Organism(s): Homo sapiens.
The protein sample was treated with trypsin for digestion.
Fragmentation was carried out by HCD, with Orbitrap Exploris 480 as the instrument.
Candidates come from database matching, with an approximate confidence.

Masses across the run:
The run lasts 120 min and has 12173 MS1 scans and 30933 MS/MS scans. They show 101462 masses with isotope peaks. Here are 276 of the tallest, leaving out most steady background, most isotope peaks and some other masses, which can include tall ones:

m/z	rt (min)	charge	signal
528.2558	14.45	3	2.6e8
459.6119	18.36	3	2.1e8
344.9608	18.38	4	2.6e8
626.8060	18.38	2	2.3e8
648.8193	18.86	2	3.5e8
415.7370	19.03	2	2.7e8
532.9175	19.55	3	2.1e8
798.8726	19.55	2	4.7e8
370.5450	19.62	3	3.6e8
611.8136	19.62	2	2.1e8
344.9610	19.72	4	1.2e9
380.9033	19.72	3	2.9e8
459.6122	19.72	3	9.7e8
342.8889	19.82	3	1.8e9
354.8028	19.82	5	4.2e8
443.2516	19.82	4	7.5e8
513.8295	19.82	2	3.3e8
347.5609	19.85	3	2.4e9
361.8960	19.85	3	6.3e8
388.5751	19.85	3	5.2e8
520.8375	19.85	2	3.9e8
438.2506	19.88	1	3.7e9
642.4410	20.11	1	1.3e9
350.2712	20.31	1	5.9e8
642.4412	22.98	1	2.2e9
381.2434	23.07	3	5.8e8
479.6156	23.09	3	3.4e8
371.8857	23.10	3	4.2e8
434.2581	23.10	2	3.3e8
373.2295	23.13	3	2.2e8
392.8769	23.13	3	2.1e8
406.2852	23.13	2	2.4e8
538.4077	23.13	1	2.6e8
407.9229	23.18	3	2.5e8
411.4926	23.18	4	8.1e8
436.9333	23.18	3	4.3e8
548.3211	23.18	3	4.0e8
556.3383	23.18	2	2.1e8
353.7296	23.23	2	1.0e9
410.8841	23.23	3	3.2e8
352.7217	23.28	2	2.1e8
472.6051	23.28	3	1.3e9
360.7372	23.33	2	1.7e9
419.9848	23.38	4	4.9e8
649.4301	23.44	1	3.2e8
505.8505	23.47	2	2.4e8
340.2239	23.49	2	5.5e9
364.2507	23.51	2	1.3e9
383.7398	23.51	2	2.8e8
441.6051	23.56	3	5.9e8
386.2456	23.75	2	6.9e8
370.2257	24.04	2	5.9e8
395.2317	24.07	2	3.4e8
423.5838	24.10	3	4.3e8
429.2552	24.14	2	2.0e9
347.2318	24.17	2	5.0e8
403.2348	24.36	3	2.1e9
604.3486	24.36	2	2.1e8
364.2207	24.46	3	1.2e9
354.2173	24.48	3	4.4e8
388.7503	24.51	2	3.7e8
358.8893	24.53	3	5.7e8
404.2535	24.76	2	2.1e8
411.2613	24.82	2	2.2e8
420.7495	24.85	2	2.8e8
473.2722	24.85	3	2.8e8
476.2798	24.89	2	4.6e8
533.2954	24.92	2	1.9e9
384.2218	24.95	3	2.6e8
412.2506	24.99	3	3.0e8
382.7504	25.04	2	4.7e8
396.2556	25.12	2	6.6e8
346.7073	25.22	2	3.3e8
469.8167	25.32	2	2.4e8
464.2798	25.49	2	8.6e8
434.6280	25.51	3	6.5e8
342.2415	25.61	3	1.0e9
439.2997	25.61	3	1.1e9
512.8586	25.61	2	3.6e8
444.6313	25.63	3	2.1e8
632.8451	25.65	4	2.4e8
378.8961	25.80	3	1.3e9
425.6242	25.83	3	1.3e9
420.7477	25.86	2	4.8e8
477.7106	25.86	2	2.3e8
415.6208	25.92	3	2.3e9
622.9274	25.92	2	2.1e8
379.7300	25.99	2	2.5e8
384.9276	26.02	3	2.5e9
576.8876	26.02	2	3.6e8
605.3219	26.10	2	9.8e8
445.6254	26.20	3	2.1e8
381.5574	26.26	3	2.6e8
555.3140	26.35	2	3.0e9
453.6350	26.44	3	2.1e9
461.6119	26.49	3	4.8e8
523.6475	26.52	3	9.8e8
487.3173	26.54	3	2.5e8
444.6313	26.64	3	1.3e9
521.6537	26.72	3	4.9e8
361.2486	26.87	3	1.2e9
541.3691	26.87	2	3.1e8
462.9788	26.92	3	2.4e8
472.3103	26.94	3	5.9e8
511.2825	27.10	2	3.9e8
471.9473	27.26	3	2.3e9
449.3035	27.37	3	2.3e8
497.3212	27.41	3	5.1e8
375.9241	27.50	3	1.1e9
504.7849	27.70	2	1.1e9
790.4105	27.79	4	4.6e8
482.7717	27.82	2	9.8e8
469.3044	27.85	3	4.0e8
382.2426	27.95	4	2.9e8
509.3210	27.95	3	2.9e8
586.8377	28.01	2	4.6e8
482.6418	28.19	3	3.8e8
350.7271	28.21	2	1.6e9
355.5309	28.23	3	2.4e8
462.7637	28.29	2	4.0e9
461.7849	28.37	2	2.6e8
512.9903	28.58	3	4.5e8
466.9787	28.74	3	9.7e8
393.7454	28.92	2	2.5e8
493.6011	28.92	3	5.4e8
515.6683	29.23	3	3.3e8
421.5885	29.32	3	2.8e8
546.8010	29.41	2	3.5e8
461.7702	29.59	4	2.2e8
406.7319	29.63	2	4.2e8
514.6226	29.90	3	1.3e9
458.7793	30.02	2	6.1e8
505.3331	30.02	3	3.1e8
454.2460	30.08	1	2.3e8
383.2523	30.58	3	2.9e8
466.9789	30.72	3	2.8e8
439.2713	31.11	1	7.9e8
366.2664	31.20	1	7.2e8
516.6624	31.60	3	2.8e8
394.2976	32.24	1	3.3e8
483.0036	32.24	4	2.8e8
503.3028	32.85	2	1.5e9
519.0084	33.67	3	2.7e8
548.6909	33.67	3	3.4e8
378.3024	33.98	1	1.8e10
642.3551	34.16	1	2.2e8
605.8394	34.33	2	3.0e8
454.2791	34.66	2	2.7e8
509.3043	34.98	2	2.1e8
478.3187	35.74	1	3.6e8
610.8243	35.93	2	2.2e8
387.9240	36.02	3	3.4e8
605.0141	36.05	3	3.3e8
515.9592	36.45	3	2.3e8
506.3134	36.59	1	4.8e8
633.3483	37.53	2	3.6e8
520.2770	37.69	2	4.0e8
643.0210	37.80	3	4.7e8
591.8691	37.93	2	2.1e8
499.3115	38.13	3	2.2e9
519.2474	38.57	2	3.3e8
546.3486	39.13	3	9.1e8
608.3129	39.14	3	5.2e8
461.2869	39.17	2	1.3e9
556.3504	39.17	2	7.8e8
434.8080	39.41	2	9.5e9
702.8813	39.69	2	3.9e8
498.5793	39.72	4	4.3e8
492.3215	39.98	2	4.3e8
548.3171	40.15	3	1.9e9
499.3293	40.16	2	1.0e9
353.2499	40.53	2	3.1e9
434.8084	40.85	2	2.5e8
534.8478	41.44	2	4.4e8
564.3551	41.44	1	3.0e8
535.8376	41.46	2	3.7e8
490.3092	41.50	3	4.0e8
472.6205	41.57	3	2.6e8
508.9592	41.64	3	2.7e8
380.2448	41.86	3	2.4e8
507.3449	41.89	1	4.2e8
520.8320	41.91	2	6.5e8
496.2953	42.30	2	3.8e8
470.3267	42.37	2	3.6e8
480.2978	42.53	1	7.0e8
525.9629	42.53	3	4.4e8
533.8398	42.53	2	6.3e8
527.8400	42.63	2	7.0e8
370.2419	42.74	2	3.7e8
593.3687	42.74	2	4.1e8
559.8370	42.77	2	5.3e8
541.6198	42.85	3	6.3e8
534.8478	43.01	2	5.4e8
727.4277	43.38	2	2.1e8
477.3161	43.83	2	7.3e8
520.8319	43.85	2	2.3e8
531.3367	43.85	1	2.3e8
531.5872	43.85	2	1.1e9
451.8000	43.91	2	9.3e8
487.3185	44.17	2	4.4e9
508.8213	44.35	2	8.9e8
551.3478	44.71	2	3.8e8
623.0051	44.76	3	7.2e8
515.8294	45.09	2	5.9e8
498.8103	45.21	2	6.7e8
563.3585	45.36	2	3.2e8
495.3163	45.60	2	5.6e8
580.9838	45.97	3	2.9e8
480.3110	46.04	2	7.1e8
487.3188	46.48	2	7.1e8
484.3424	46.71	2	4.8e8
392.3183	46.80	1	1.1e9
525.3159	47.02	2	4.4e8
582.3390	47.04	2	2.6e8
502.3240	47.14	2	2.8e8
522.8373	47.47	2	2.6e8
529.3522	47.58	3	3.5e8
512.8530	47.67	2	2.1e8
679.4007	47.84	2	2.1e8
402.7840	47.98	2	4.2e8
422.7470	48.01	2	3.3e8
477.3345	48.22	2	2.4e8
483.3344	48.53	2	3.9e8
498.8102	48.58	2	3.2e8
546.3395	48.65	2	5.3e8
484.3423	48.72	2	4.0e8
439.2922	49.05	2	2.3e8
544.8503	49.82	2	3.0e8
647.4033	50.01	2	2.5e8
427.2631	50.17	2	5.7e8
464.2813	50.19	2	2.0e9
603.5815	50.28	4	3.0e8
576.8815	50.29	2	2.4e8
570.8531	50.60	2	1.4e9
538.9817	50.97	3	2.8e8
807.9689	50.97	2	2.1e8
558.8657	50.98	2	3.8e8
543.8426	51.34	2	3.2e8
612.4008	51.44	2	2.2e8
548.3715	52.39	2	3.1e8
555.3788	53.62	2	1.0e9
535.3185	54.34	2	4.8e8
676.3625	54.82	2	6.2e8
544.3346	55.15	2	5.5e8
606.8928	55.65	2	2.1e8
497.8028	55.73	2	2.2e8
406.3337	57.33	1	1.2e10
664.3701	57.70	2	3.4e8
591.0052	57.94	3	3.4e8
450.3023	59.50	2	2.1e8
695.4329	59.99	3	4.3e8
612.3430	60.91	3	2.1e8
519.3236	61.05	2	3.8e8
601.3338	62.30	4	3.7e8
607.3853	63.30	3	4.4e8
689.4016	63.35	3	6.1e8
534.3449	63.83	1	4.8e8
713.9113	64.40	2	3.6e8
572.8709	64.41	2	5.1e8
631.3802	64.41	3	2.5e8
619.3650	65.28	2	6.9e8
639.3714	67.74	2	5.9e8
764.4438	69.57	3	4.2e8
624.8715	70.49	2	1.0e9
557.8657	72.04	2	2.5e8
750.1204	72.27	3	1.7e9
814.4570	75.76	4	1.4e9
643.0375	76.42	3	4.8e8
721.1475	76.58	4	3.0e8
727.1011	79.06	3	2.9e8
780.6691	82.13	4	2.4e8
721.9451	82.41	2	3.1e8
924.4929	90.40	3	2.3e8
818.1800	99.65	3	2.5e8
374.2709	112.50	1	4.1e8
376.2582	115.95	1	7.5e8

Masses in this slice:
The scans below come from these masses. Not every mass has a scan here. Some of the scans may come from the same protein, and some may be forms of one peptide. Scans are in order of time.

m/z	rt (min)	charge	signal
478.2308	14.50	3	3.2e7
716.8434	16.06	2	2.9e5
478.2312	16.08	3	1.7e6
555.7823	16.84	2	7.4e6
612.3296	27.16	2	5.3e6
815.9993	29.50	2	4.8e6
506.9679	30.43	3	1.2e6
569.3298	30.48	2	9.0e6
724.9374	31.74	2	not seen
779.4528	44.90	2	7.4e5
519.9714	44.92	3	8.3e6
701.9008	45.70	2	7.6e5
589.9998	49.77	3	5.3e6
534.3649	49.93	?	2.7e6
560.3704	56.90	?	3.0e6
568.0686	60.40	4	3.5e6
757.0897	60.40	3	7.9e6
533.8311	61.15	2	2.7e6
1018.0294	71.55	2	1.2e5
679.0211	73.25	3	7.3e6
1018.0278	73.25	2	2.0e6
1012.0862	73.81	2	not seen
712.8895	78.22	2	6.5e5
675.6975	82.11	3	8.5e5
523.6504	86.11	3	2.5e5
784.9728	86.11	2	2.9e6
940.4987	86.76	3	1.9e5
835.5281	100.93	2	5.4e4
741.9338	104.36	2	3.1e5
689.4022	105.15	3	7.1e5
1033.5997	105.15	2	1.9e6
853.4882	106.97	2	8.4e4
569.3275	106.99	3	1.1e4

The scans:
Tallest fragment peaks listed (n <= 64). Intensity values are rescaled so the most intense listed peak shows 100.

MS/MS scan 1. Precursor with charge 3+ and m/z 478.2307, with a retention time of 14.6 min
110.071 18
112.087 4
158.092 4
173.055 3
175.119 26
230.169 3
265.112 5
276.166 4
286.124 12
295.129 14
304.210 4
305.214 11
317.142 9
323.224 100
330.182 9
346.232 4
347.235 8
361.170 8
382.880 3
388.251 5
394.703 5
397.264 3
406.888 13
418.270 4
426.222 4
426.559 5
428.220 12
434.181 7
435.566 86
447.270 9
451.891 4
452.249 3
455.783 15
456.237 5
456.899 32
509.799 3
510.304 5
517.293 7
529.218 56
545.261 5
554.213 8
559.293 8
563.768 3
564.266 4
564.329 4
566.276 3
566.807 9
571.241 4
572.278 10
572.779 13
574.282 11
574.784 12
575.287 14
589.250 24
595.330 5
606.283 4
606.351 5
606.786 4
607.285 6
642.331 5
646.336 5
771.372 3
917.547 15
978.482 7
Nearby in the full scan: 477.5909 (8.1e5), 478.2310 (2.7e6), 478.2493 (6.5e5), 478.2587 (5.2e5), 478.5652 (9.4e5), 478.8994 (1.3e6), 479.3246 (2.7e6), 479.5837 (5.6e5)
Proposed sequence: no reliable match

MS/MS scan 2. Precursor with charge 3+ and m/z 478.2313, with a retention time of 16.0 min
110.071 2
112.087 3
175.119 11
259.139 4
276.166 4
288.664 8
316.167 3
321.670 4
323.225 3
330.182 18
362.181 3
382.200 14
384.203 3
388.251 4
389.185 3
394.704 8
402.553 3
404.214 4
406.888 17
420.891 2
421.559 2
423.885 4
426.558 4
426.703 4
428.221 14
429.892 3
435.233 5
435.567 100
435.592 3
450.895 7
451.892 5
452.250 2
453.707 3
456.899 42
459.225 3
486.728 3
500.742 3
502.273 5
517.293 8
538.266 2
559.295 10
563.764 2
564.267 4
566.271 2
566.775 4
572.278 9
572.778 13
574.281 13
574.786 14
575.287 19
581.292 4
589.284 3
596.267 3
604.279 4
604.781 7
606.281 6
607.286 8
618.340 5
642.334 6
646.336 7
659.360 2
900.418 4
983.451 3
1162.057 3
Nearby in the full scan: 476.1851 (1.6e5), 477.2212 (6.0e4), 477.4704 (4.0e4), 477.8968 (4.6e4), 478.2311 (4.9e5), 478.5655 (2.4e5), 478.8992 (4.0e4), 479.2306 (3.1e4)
Proposed sequence: [+304.2071]-M[+15.9949]EEM[+15.9949]GSRTR 0.85
Source protein: Apolipoprotein E (APOE, P02649)
Assignments: {"parent-CH4SO^3+": 456.899, "y6-CH4SO^2+": 330.182, "y1": 175.119, "y5-NH3": 559.295, "b2-CH4SO": 517.293, "y7-CH4SO^2+": 394.704, "y5^2+": 288.664, "b3-CH4SO": 646.336, "y4-NH3": 502.273, "y2-NH3": 259.139, "y7^2+": 426.703, "y2": 276.166, "b2": 581.292, "y6^2+": 362.181, "immonium R-NH3": 112.087, "y6-CH4SO": 659.360, "b1": 452.250}

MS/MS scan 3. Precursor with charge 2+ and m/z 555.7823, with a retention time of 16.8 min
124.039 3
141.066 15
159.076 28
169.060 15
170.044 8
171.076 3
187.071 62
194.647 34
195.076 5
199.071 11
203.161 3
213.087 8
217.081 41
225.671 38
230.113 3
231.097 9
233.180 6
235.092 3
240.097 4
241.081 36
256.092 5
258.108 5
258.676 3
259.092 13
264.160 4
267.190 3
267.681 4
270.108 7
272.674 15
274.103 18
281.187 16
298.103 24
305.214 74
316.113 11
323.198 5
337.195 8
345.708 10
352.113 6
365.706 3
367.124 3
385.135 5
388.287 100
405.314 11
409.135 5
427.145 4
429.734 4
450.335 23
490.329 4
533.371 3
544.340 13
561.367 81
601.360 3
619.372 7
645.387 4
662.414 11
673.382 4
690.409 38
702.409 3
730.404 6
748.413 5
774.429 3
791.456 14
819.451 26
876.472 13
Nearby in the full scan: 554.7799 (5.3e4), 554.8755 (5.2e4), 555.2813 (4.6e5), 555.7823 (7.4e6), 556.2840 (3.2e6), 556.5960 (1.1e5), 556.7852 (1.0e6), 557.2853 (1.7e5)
Proposed sequence: no confident match

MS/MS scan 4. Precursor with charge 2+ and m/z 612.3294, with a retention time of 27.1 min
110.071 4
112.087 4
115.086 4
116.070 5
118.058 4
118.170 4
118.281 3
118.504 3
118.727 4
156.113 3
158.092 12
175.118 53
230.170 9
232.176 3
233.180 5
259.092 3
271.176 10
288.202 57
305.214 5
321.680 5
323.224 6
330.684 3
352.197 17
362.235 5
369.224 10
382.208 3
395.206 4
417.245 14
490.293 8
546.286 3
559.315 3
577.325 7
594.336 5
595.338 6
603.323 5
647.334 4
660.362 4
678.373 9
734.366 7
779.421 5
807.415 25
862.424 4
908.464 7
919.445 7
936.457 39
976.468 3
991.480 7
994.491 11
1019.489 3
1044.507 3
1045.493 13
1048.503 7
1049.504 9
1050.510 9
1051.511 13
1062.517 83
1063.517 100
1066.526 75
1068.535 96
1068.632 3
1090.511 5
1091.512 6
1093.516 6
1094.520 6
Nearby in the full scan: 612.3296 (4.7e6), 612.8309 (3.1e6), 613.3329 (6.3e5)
Proposed sequence: [+304.2071]-GQSTEELR 0.99
Source protein: Apolipoprotein E (APOE, P02649)
Assignments: {"y2": 288.202, "y1": 175.118, "b6": 936.457, "b5": 807.415, "y3": 417.245, "y1-NH3": 158.092, "y2-NH3": 271.176, "b4": 678.373, "b2": 490.293, "a6": 908.464, "b3": 577.325, "y6": 734.366, "parent-H2O^2+": 603.323, "a5": 779.421, "cleaved tag": 305.214, "b1": 362.235, "b4-H2O": 660.362, "immonium R-NH3": 112.087, "y7": 862.424, "y5": 647.334, "b3-H2O": 559.315, "y4": 546.286}

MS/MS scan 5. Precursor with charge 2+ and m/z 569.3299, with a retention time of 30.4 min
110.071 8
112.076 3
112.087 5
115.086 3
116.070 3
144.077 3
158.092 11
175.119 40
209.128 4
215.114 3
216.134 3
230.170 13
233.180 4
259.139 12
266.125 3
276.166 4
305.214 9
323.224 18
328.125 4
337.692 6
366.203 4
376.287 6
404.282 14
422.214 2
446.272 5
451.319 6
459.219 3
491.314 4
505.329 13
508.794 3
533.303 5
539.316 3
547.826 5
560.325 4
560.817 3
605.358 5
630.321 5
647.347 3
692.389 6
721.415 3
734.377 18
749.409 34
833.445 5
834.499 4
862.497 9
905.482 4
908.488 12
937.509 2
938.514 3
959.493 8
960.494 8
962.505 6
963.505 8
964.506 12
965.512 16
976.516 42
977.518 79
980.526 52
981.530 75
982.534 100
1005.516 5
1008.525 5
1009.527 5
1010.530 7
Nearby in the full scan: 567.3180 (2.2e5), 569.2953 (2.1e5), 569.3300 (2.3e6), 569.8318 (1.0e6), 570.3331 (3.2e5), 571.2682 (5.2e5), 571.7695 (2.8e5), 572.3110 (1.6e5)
Proposed sequence: [+304.2071]-VSNSGITR 0.99
Source protein: T-complex protein 1 subunit delta (CCT4, P50991)
Assignments: {"y1": 175.119, "b5": 749.409, "y7": 734.377, "b1": 404.282, "y2-NH3": 259.139, "y1-NH3": 158.092, "cleaved tag": 305.214, "b6": 862.497, "b4": 692.389, "a1": 376.287, "b3": 605.358, "y5": 533.303, "immonium R-NH3": 112.087, "y6-NH3": 630.321, "y4": 446.272, "b2": 491.314, "a6": 834.499, "parent-H2O^2+": 560.325, "y2": 276.166, "a5": 721.415, "parent-NH3^2+": 560.817, "y6": 647.347}

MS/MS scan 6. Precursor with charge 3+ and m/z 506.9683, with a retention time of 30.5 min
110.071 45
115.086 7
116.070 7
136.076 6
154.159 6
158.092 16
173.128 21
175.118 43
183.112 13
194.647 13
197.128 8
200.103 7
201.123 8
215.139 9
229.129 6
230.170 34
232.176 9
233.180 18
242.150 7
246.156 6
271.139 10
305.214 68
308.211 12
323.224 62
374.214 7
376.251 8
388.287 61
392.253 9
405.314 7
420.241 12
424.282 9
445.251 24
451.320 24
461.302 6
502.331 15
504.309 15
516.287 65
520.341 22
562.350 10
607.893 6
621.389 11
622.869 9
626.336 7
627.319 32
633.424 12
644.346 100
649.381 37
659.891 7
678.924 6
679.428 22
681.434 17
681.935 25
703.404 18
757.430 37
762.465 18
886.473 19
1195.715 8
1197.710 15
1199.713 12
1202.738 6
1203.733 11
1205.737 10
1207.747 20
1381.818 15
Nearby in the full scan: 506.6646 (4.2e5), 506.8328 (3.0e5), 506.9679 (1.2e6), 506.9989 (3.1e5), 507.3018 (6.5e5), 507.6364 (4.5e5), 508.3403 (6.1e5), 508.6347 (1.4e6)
Proposed sequence: LSK[+304.2071]ELQAAQAR 0.99
Source protein: Apolipoprotein E (APOE, P02649)
Assignments: {"y6": 644.346, "cleaved tag": 305.214, "y5": 516.287, "y1": 175.118, "internal SK[+304.2071]E": 649.381, "y7": 757.430, "y6-NH3": 627.319, "y4": 445.251, "a2": 173.128, "y8": 886.473, "b4": 762.465, "y10^2+": 703.404, "y1-NH3": 158.092, "b2-H2O": 183.112, "b3": 633.424, "b3-H2O^2+": 308.211, "internal QAA": 271.139, "b2": 201.123, "y3": 374.214, "y9^2+": 659.891, "y2": 246.156, "y2-NH3": 229.129}

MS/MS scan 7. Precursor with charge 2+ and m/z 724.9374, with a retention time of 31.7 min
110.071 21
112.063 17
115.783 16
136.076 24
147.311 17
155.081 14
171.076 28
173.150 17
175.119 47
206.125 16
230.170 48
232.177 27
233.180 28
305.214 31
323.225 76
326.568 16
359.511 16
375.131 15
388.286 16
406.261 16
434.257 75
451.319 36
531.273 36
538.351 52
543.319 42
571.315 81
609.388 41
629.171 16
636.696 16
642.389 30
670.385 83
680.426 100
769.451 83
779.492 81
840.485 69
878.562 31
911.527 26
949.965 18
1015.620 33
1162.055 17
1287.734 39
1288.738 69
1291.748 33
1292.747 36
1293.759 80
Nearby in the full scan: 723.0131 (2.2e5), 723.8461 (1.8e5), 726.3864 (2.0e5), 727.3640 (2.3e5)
Proposed sequence: [+304.2071]-EHVVAASK[+304.2071] 0.99
Source protein: Eukaryotic translation initiation factor 3 subunit C-like protein (EIF3CL, B5ME19) (or a close relative)
Assignments: {"y4": 680.426, "b3": 670.385, "b4": 769.451, "b2": 571.315, "y5": 779.492, "b1": 434.257, "b5": 840.485, "y2": 538.351, "a2": 543.319, "y3": 609.388, "y1": 451.319, "y7": 1015.620, "cleaved tag": 305.214, "y6": 878.562, "a3": 642.389, "b6": 911.527, "immonium H": 110.071, "a1": 406.261}

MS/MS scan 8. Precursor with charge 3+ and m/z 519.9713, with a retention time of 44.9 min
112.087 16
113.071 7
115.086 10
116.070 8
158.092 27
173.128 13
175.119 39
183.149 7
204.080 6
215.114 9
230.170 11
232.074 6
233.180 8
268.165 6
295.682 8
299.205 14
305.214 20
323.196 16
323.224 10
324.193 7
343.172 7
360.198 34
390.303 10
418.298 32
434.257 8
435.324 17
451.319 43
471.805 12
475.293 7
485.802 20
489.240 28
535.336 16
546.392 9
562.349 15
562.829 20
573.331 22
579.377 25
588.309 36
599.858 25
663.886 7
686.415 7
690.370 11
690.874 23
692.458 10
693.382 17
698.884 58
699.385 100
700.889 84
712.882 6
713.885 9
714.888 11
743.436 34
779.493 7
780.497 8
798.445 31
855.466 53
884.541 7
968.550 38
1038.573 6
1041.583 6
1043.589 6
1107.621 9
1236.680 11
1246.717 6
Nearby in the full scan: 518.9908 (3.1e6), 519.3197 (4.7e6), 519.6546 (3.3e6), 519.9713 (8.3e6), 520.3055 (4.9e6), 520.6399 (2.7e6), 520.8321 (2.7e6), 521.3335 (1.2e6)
Proposed sequence: [+304.2071]-ERLGPLVEQGR 0.99
Source protein: Apolipoprotein E (APOE, P02649)
Assignments: {"y8": 855.466, "y1": 175.119, "y9": 968.550, "y5": 588.309, "y3": 360.198, "b4-NH3": 743.436, "y7": 798.445, "y4": 489.240, "y1-NH3": 158.092, "b8^2+": 599.858, "b2-NH3": 573.331, "b6^2+": 485.802, "y10^2+": 562.829, "cleaved tag": 305.214, "b7^2+": 535.336, "immonium R-NH3": 112.087, "y10-NH3": 1107.621, "y2-NH3": 215.114, "b1": 434.257, "b2^2+": 295.682, "b3-NH3": 686.415, "y3-NH3": 343.172, "b9^2+": 663.886, "internal LGP": 268.165}

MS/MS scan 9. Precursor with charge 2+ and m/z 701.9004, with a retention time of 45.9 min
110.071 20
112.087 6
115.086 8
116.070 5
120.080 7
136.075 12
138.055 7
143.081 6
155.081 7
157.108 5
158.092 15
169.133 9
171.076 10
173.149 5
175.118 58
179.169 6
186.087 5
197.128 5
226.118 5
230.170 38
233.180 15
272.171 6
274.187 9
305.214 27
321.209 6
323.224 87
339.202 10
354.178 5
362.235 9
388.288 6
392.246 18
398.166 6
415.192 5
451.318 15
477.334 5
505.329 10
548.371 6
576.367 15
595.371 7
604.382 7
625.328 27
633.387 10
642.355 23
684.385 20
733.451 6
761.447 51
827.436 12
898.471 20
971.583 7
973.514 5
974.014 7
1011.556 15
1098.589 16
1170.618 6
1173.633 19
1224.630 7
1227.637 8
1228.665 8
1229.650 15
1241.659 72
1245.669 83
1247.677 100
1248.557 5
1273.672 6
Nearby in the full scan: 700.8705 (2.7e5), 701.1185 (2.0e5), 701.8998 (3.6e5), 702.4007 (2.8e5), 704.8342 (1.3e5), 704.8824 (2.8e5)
Proposed sequence: [+304.2071]-SLAGQPLQER 0.99
Source protein: Apolipoprotein E (APOE, P02649)
Assignments: {"y1": 175.118, "b5": 761.447, "cleaved tag": 305.214, "y5-NH3": 625.328, "y5": 642.355, "y8": 898.471, "b1": 392.246, "y1-NH3": 158.092, "b3": 576.367, "y9": 1011.556, "y7": 827.436, "internal QPL": 339.202, "b4": 633.387, "b2": 505.329, "b7": 971.583, "a5": 733.451, "immonium R-NH3": 112.087, "a3": 548.371, "a2": 477.334, "y3-NH3": 415.192, "internal AGQP": 354.178, "y1-H2O": 157.108}

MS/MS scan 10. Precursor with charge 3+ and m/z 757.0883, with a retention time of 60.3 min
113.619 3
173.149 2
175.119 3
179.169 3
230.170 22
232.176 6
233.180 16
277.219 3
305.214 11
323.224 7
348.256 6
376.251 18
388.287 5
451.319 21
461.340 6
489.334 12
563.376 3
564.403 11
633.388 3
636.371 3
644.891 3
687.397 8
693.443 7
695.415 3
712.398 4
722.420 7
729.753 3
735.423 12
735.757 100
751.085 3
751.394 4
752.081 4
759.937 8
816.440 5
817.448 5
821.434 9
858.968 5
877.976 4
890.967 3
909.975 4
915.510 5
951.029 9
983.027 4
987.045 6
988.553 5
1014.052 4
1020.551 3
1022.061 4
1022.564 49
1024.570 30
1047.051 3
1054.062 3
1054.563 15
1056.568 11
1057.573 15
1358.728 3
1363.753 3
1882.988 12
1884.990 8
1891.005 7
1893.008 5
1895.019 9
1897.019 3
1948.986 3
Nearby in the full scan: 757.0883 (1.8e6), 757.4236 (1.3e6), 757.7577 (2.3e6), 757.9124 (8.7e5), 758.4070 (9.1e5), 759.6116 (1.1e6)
Proposed sequence: [+304.2071]-ALM[+15.9949]DETM[+31.9898]K[+304.2071]ELK[+304.2071] 0.90
Source protein: Apolipoprotein E (APOE, P02649)
Assignments: {"parent-CH4SO^3+": 735.757, "y1": 451.319, "b1": 376.251, "b2": 489.334, "cleaved tag": 305.214, "y2": 564.403, "y7^2+": 759.937, "b4-CH4SO": 687.397, "y3": 693.443, "a2": 461.340, "a1": 348.256, "y9-CH4SO^2+": 858.968, "y8^2+": 817.448, "b5-CH4SO": 816.440, "b4": 751.394, "b10^2+": 909.975, "y6^2+": 695.415, "parent-H2O^3+": 751.085, "y5^2+": 644.891, "y4^2+": 563.376, "y9^2+": 890.967, "b3": 636.371}

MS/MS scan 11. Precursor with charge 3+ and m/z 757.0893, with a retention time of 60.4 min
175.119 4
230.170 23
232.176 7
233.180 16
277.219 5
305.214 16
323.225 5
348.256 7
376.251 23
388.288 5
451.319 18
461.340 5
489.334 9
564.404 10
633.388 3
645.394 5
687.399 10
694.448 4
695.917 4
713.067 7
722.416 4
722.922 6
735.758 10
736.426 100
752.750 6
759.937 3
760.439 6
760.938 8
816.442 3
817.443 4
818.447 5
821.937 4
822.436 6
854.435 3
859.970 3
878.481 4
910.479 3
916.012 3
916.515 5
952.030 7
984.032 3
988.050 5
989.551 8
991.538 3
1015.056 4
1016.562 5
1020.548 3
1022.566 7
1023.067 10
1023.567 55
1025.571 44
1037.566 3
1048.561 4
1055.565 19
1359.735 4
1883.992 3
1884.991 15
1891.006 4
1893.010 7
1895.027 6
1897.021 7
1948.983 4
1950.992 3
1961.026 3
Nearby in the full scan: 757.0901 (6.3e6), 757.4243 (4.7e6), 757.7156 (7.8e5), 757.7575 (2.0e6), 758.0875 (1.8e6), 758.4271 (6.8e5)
Proposed sequence: [+304.2071]-ALM[+15.9949]DETM[+31.9898]K[+304.2071]ELK[+304.2071] 0.40
Source protein: Apolipoprotein E (APOE, P02649), if the peptide is right
Assignments: {"b1": 376.251, "y1": 451.319, "cleaved tag": 305.214, "b4-CH4SO": 687.399, "y2": 564.404, "parent-CH4SO^3+": 735.758, "b2": 489.334, "y7^2+ iso2": 760.938, "a1": 348.256, "y7^2+ iso1": 760.439, "a2": 461.340, "y8^2+": 817.443, "y7^2+": 759.937, "b5-CH4SO": 816.442}

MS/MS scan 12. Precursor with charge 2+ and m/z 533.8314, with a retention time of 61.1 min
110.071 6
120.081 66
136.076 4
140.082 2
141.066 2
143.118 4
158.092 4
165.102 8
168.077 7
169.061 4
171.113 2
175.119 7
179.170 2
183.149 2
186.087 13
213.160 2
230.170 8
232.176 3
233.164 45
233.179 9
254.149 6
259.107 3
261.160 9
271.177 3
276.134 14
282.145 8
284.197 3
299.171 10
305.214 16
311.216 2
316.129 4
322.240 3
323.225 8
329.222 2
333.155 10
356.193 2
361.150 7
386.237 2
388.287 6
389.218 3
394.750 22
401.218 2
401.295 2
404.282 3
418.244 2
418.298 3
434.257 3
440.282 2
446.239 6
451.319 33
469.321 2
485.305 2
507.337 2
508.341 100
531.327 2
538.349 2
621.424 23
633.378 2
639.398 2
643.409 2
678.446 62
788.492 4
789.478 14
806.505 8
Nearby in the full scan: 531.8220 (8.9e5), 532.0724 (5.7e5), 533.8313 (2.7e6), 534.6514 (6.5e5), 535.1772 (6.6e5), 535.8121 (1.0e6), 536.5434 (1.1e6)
Proposed sequence: LFQGLGK[+304.2071] 0.98
Source protein: Insulin-like growth factor-binding protein complex acid labile subunit (IGFALS, P35858)
Assignments: {"y2": 508.341, "immonium F": 120.081, "y4": 678.446, "a2": 233.164, "y1": 451.319, "y3": 621.424, "cleaved tag": 305.214, "internal FQ": 276.134, "y5-NH3": 789.478, "internal QG": 186.087, "internal FQG": 333.155, "internal QGL": 299.171, "b2": 261.160, "y5": 806.505, "b4": 446.239, "internal QG-CO": 158.092, "internal GL-CO": 143.118, "b3": 389.218, "internal GL": 171.113, "internal QGLG": 356.193, "a4": 418.244}

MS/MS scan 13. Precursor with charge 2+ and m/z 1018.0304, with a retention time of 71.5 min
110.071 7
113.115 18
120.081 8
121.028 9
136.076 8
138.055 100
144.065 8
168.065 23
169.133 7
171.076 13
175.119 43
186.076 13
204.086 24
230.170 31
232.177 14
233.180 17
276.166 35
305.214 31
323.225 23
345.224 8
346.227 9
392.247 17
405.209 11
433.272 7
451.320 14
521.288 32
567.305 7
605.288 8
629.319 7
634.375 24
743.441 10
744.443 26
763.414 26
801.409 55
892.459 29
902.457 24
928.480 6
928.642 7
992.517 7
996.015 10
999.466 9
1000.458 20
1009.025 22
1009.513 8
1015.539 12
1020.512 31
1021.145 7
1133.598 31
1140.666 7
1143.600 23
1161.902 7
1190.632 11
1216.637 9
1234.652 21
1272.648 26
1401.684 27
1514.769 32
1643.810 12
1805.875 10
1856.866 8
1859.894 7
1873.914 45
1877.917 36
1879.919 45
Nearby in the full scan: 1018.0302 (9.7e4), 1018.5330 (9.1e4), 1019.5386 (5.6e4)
Proposed sequence: [+304.2071]-SELEEQLTPVAEETR 0.99
Source protein: Apolipoprotein E (APOE, P02649)
Assignments: {"y7": 801.409, "y1": 175.119, "y2": 276.166, "y13": 1514.769, "b2": 521.288, "b7": 1133.598, "cleaved tag": 305.214, "b6": 1020.512, "b5": 892.459, "y12": 1401.684, "b4": 763.414, "y11": 1272.648, "b3": 634.375, "y8": 902.457, "y10": 1143.600, "parent-H2O^2+": 1009.025, "b8": 1234.652, "b1": 392.247, "y9": 1015.539, "y14": 1643.810, "y3": 405.209, "b8-H2O": 1216.637, "parent-NH3^2+": 1009.513, "y5": 605.288, "a6": 992.517}

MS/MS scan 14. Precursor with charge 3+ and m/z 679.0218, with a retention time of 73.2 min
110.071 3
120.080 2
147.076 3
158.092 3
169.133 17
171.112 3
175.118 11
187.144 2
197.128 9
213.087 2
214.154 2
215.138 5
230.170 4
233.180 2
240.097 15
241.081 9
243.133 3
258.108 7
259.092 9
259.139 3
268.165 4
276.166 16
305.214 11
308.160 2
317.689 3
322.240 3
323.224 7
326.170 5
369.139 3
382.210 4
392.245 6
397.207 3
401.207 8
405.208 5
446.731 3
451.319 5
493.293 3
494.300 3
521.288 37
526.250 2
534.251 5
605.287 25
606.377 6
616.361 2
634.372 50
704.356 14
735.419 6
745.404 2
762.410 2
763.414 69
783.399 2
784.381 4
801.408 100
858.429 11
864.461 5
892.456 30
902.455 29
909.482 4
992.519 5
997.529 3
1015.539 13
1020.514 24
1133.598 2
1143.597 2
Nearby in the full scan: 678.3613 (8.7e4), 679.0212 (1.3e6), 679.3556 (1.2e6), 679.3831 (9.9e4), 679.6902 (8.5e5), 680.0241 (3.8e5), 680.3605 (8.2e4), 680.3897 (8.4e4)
The same neutral mass as scan 13, in a different charge state, but 2 min later. The peaks in common include that scan's y1, y2, y3, y5, y7, y8, y9 and y10.
Proposed sequence: [+304.2071]-SELEEQLTPVAEETR 0.99
Source protein: Apolipoprotein E (APOE, P02649)
Assignments: {"y7": 801.408, "b4": 763.414, "b3": 634.372, "b2": 521.288, "b5": 892.456, "y8": 902.455, "y5": 605.287, "b6": 1020.514, "internal PV-CO": 169.133, "y2": 276.166, "internal EQ-H2O": 240.097, "y6": 704.356, "y9": 1015.539, "y1": 175.118, "cleaved tag": 305.214, "internal EE-H2O": 241.081, "internal PV": 197.128, "internal EE": 259.092, "y7^2+": 401.207, "internal EQ": 258.108, "a4": 735.419, "b1": 392.245, "a3": 606.377, "y3": 405.208, "a6": 992.519, "y4": 534.251, "a5": 864.461, "internal LT": 215.138, "y7-NH3": 784.381, "internal PVA": 268.165, "y9-H2O": 997.529, "y2-NH3": 259.139, "y1-NH3": 158.092, "a2": 493.293, "internal PVAE": 397.207, "internal EL": 243.133, "internal VA": 171.112, "y10": 1143.597, "b7": 1133.598, "y7-H2O": 783.399, "b3-H2O": 616.361, "internal PVAEE": 526.250, "b4-H2O": 745.404, "internal LT-CO": 187.144}

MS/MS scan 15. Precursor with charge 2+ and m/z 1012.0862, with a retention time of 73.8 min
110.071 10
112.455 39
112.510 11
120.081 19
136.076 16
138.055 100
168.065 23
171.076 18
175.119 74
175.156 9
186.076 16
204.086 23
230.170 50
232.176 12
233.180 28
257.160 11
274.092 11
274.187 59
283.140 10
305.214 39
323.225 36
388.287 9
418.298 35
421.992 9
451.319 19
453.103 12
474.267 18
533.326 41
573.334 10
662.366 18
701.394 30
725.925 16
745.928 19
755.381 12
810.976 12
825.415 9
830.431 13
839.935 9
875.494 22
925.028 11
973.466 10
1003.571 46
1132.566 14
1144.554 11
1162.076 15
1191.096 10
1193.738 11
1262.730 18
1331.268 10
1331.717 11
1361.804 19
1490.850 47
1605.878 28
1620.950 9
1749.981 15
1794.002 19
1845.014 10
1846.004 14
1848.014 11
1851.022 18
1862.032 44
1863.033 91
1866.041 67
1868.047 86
Proposed sequence: [+304.2071]-LDEVK[+304.2071]EQVAEVR 0.99
Source protein: Apolipoprotein E (APOE, P02649)
Assignments: {"y1": 175.119, "y2": 274.187, "y10": 1490.850, "parent-NH3^2+": 1003.571, "b2": 533.326, "cleaved tag": 305.214, "b1": 418.298, "y6": 701.394, "y11": 1605.878, "b10^2+": 875.494, "y10^2+": 745.928, "y9": 1361.804, "b3": 662.366, "y8": 1262.730, "y4": 474.267, "b7^2+": 725.925, "b10": 1749.981, "y7": 830.431, "b9^2+": 810.976, "y2-NH3": 257.160, "b11^2+": 925.028, "b5": 1193.738, "y5": 573.334, "b9": 1620.950}

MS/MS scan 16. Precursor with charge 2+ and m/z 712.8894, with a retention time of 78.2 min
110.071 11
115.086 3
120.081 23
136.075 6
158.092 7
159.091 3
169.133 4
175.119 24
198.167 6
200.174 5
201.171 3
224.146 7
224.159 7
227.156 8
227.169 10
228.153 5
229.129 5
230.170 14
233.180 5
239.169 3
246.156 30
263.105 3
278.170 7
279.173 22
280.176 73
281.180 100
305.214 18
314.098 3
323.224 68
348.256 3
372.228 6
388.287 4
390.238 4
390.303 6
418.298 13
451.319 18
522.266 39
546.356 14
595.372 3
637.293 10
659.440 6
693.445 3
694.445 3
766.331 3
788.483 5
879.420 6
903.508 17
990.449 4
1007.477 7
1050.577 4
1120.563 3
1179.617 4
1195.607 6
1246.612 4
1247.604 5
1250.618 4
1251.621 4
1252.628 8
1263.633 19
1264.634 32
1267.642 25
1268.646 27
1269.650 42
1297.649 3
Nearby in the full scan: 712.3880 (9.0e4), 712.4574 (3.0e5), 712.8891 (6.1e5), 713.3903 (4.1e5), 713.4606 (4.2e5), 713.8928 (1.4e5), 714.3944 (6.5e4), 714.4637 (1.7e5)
Proposed sequence: [+304.2071]-LQIEDFEAR 0.99
Source protein: NADH dehydrogenase [ubiquinone] 1 alpha subcomplex subunit 13 (NDUFA13, Q9P0J0)
Assignments: {"y4": 522.266, "y2": 246.156, "y1": 175.119, "immonium F": 120.081, "cleaved tag": 305.214, "b5": 903.508, "b2": 546.356, "b1": 418.298, "y5": 637.293, "y1-NH3": 158.092, "y8": 1007.477, "a1": 390.303, "y7": 879.420, "b3": 659.440, "y2-NH3": 229.129, "b4": 788.483, "b6": 1050.577, "b7": 1179.617, "y8-NH3": 990.449, "y6": 766.331}

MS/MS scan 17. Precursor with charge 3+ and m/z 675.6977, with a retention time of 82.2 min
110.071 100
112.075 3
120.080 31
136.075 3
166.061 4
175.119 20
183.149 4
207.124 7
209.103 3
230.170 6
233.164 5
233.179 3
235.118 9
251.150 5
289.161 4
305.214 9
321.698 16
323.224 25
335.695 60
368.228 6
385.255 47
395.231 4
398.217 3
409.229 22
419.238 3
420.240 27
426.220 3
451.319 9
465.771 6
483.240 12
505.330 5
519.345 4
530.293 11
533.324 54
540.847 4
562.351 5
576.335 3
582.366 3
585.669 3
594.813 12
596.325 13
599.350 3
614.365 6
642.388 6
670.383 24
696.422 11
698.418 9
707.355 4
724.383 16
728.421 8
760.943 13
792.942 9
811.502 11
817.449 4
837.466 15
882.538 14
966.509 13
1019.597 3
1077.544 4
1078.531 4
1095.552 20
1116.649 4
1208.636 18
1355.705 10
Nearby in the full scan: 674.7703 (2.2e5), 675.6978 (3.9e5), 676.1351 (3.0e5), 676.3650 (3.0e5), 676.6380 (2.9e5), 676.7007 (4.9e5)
Proposed sequence: [+304.2071]-DLHFLEELQLGHNR 0.99
Source protein: Insulin-like growth factor-binding protein complex acid labile subunit (IGFALS, P35858)
Assignments: {"immonium H": 110.071, "b3^2+": 335.695, "b2": 533.324, "immonium F": 120.080, "b1": 420.240, "b3": 670.383, "b4^2+": 409.229, "y1": 175.119, "y9": 1095.552, "y10": 1208.636, "y6": 724.383, "y7": 837.466, "y5": 596.325, "y8": 966.509, "y4": 483.240, "b7^2+": 594.813, "b6^2+": 530.293, "y11": 1355.705, "cleaved tag": 305.214, "a3": 642.388, "b5^2+": 465.771, "a2": 505.330, "internal LH": 251.150, "y9-H2O": 1077.544, "y6-NH3": 707.355, "b4": 817.449, "y9-NH3": 1078.531, "y2": 289.161, "internal LHF": 398.217, "y3": 426.220, "y7^2+": 419.238}

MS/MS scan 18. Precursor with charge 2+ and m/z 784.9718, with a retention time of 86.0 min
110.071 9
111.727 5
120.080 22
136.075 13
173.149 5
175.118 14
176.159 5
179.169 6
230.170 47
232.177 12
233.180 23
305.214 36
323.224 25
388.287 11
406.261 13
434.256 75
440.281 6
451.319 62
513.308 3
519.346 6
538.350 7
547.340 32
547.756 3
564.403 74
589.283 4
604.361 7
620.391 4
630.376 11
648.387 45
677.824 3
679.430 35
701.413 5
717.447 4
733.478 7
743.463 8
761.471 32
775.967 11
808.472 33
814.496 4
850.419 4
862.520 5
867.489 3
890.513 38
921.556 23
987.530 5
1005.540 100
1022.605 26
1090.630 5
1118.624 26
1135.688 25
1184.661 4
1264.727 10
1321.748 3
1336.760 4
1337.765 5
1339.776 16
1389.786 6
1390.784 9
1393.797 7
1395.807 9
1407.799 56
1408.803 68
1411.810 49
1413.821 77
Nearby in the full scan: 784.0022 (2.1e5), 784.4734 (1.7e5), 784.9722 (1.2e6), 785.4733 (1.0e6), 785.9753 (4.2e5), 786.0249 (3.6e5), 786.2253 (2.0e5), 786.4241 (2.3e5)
Proposed sequence: [+304.2071]-ELTLEDLK[+304.2071] 0.99
Source protein: Monocyte differentiation antigen CD14 (CD14, P08571)
Assignments: {"b6": 1005.540, "b1": 434.256, "y2": 564.403, "y1": 451.319, "b3": 648.387, "b5": 890.513, "cleaved tag": 305.214, "y3": 679.430, "y4": 808.472, "b2": 547.340, "b4": 761.471, "b7": 1118.624, "y6": 1022.605, "y7": 1135.688, "y5": 921.556, "a1": 406.261, "parent-H2O^2+": 775.967, "b3-H2O": 630.376, "b4-H2O": 743.463, "a4": 733.478, "a2": 519.346, "a7": 1090.630, "b6-H2O": 987.530, "a5": 862.520, "a3": 620.391}

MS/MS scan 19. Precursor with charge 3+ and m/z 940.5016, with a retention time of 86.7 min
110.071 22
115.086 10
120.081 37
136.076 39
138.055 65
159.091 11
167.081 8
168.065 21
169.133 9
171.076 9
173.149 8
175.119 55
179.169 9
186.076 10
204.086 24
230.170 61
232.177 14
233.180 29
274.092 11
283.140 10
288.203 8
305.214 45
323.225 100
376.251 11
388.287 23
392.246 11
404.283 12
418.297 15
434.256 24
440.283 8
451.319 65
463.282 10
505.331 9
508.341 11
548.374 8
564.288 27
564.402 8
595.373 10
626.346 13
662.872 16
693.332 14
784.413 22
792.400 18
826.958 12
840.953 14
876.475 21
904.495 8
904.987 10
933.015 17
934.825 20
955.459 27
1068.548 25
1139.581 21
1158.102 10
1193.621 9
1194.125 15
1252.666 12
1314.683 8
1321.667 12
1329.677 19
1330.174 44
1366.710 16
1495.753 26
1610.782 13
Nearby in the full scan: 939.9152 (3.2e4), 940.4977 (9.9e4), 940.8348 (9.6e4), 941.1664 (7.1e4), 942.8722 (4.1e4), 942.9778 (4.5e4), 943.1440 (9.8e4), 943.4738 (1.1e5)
Proposed sequence: [+304.2071]-EAGSQK[+304.2071]DENLALYVENQFR 0.99
Source protein: Transferrin receptor protein 1 (TFRC, P02786)
Assignments: {"y1": 175.119, "cleaved tag": 305.214, "immonium Y": 136.076, "immonium F": 120.081, "y7": 955.459, "y4": 564.288, "y12": 1495.753, "y8": 1068.548, "b1": 434.256, "b9^2+": 784.413, "b11^2+": 876.475, "y9": 1139.581, "parent-NH3^3+": 934.825, "y6": 792.400, "b12^2+": 933.015, "y11": 1366.710, "b7^2+": 662.872, "y18^2+ iso1": 1194.125, "b10^2+": 840.953, "y5": 693.332, "y13": 1610.782, "y10": 1252.666, "y17^2+": 1158.102, "y18^2+": 1193.621, "b18-NH3^2+": 1314.683}

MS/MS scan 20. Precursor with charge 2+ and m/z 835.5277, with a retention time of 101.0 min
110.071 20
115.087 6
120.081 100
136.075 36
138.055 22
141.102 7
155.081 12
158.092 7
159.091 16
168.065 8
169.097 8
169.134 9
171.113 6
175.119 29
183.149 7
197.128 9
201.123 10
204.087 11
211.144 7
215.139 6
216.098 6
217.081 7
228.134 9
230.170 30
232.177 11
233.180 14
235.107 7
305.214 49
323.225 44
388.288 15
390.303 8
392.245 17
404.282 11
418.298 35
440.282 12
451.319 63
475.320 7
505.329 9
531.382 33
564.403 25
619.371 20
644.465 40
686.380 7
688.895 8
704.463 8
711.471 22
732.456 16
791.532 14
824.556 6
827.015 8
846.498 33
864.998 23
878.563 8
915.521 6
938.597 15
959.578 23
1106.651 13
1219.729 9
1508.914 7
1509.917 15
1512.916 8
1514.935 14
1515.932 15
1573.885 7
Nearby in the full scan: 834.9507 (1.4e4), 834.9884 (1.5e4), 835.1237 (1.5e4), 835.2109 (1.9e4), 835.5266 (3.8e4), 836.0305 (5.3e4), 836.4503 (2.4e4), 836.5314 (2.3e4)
Proposed sequence: [+304.2071]-SLNLNIFLK[+304.2071] 0.99
Source protein: Inverted formin-2 (INF2, Q27J81)
Assignments: {"immonium F": 120.081, "y1": 451.319, "cleaved tag": 305.214, "b5": 846.498, "y2": 564.403, "b6": 959.578, "y3": 711.471, "b3": 619.371, "b1": 392.245, "b4": 732.456, "y5": 938.597, "b7": 1106.651, "b8": 1219.729, "b2": 505.329, "a4": 704.463, "parent-NH3^2+": 827.015, "y4": 824.556}

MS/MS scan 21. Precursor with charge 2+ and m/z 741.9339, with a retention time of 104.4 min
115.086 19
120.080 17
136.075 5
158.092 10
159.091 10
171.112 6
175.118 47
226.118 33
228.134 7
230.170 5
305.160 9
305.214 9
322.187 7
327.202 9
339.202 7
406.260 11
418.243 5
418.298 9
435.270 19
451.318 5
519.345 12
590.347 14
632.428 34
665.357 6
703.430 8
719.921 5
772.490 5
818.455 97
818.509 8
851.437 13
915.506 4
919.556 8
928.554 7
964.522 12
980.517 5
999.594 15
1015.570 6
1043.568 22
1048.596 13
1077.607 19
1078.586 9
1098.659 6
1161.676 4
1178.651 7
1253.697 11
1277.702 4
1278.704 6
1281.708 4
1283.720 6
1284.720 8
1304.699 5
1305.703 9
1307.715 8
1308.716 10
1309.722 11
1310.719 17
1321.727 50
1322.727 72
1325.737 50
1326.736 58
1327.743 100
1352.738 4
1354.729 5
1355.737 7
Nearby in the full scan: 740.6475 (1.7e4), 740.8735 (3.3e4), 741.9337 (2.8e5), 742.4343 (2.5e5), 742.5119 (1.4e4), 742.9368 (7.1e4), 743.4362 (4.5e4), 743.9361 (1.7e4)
Proposed sequence: [+304.2071]-TLLWTELFR 0.99
Source protein: NADH dehydrogenase [ubiquinone] iron-sulfur protein 8, mitochondrial (NDUFS8, O00217)
Assignments: {"y1": 175.118, "b3": 632.428, "y8": 1077.607, "y3": 435.270, "immonium F": 120.080, "b6": 1048.596, "y6": 851.437, "b2": 519.345, "y7": 964.522, "b1": 406.260, "immonium W": 159.091, "y1-NH3": 158.092, "y2-NH3": 305.160, "cleaved tag": 305.214, "b5": 919.556, "b4": 818.509, "y2": 322.187, "y5": 665.357, "y3-NH3": 418.243, "b7": 1161.676}

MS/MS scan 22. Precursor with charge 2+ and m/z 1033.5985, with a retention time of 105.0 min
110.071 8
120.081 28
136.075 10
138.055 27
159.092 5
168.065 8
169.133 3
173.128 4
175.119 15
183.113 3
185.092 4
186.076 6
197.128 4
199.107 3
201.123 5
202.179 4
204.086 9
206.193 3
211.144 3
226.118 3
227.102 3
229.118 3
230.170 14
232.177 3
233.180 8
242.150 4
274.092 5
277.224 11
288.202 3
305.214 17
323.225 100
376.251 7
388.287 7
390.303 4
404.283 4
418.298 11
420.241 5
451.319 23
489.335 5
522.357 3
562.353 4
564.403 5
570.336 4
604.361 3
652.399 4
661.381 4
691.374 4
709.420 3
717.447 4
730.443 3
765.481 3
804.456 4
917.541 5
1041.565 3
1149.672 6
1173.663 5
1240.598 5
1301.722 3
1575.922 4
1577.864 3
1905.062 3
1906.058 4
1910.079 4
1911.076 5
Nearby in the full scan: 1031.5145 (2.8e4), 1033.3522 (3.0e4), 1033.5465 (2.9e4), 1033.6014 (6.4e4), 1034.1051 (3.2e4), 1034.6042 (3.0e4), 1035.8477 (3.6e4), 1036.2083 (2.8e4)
Proposed sequence: [+304.2071]-LAYLQPALFSGLAELR 0.90
Source protein: Insulin-like growth factor-binding protein complex acid labile subunit (IGFALS, P35858)
Assignments: {"immonium F": 120.081, "cleaved tag": 305.214, "y1": 175.119, "b1": 418.298, "immonium Y": 136.075, "b2": 489.335, "y11": 1173.663, "b3": 652.399, "a1": 390.303, "y2": 288.202, "y12": 1301.722, "y14": 1577.864, "b4": 765.481}

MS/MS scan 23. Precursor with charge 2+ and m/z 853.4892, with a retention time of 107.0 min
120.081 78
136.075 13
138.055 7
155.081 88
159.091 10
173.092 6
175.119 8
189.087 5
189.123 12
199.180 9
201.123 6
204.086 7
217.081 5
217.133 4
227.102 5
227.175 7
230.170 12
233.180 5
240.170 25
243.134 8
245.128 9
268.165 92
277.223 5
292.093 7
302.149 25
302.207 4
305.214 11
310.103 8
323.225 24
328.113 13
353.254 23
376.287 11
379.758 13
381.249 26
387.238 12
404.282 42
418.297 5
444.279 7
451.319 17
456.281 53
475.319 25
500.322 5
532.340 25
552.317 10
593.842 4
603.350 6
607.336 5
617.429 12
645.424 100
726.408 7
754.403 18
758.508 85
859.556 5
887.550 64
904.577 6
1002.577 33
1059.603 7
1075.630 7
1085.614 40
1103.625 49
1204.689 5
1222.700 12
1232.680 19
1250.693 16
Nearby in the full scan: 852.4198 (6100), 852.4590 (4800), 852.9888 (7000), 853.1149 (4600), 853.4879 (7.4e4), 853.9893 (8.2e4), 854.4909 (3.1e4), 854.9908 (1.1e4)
Proposed sequence: [+304.2071]-VAGLLEDTFPGLLG 0.99
Source protein: Insulin-like growth factor-binding protein complex acid labile subunit (IGFALS, P35858)
Assignments: {"b4": 645.424, "internal PGL": 268.165, "internal PG": 155.081, "b5": 758.508, "immonium F": 120.081, "b6": 887.550, "y5": 456.281, "b8": 1103.625, "b1": 404.282, "b8-H2O": 1085.614, "b7": 1002.577, "internal PGLL": 381.249, "b3": 532.340, "b2": 475.319, "internal FPG": 302.149, "b9-H2O": 1232.680, "b9": 1250.693, "a9": 1222.700, "a4": 617.429, "y2": 189.123, "cleaved tag": 305.214, "a1": 376.287, "internal LL-CO": 199.180, "internal FP": 245.128, "internal LE": 243.134, "a8": 1075.630, "internal LL": 227.175, "y6": 603.350, "internal DT": 217.081, "internal DT-CO": 189.087, "a6": 859.556, "internal FP-CO": 217.133, "y3": 302.207}

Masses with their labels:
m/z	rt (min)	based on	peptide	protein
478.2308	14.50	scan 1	not assigned	-
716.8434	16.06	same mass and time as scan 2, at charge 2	[+304.2071]-M[+15.9949]EEM[+15.9949]GSRTR	APOE
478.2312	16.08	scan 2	[+304.2071]-M[+15.9949]EEM[+15.9949]GSRTR	APOE
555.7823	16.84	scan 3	not assigned	-
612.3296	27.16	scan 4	[+304.2071]-GQSTEELR	APOE
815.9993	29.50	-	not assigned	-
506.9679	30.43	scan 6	LSK[+304.2071]ELQAAQAR	APOE
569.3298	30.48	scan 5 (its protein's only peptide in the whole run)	[+304.2071]-VSNSGITR	CCT4 (rests on one peptide)
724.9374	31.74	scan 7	[+304.2071]-EHVVAASK[+304.2071]	EIF3CL (or a close relative)
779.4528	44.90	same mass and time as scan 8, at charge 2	[+304.2071]-ERLGPLVEQGR	APOE
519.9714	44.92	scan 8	[+304.2071]-ERLGPLVEQGR	APOE
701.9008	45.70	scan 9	[+304.2071]-SLAGQPLQER	APOE
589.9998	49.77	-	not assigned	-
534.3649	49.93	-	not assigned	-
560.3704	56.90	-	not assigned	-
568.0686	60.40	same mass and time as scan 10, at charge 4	[+304.2071]-ALM[+15.9949]DETM[+31.9898]K[+304.2071]ELK[+304.2071]	APOE
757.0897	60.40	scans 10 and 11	[+304.2071]-ALM[+15.9949]DETM[+31.9898]K[+304.2071]ELK[+304.2071]	APOE
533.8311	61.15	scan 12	LFQGLGK[+304.2071]	IGFALS
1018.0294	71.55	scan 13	[+304.2071]-SELEEQLTPVAEETR	APOE
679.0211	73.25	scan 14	[+304.2071]-SELEEQLTPVAEETR	APOE
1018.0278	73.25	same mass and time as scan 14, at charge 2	[+304.2071]-SELEEQLTPVAEETR	APOE
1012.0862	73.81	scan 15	[+304.2071]-LDEVK[+304.2071]EQVAEVR	APOE
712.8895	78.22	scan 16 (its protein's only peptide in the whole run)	[+304.2071]-LQIEDFEAR	NDUFA13 (rests on one peptide)
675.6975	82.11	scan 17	[+304.2071]-DLHFLEELQLGHNR	IGFALS
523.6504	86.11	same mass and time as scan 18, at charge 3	[+304.2071]-ELTLEDLK[+304.2071]	CD14
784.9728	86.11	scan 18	[+304.2071]-ELTLEDLK[+304.2071]	CD14
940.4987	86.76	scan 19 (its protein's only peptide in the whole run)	[+304.2071]-EAGSQK[+304.2071]DENLALYVENQFR	TFRC (rests on one peptide)
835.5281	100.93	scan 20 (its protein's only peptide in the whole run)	[+304.2071]-SLNLNIFLK[+304.2071]	INF2 (rests on one peptide)
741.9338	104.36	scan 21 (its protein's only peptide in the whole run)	[+304.2071]-TLLWTELFR	NDUFS8 (rests on one peptide)
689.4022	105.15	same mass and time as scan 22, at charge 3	[+304.2071]-LAYLQPALFSGLAELR	IGFALS
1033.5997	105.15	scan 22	[+304.2071]-LAYLQPALFSGLAELR	IGFALS
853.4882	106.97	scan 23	[+304.2071]-VAGLLEDTFPGLLG	IGFALS
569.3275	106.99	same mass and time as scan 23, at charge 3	[+304.2071]-VAGLLEDTFPGLLG	IGFALS

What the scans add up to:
- Scans 2, 4, 6, 8, 9, 10, 13, 14 and 15: 8 peptides of Apolipoprotein E (APOE, P02649). These scans cover residues 80-90, 94-108, 111-121, 145-152, 197-207, 215-224, 236-244 and 247-258 of its 317 residues. Scan 11 may belong here too.
- Scans 12, 17, 22 and 23: 4 peptides of Insulin-like growth factor-binding protein complex acid labile subunit (IGFALS, P35858). These scans cover residues 206-221, 278-291, 312-325 and 453-459 of its 605 residues.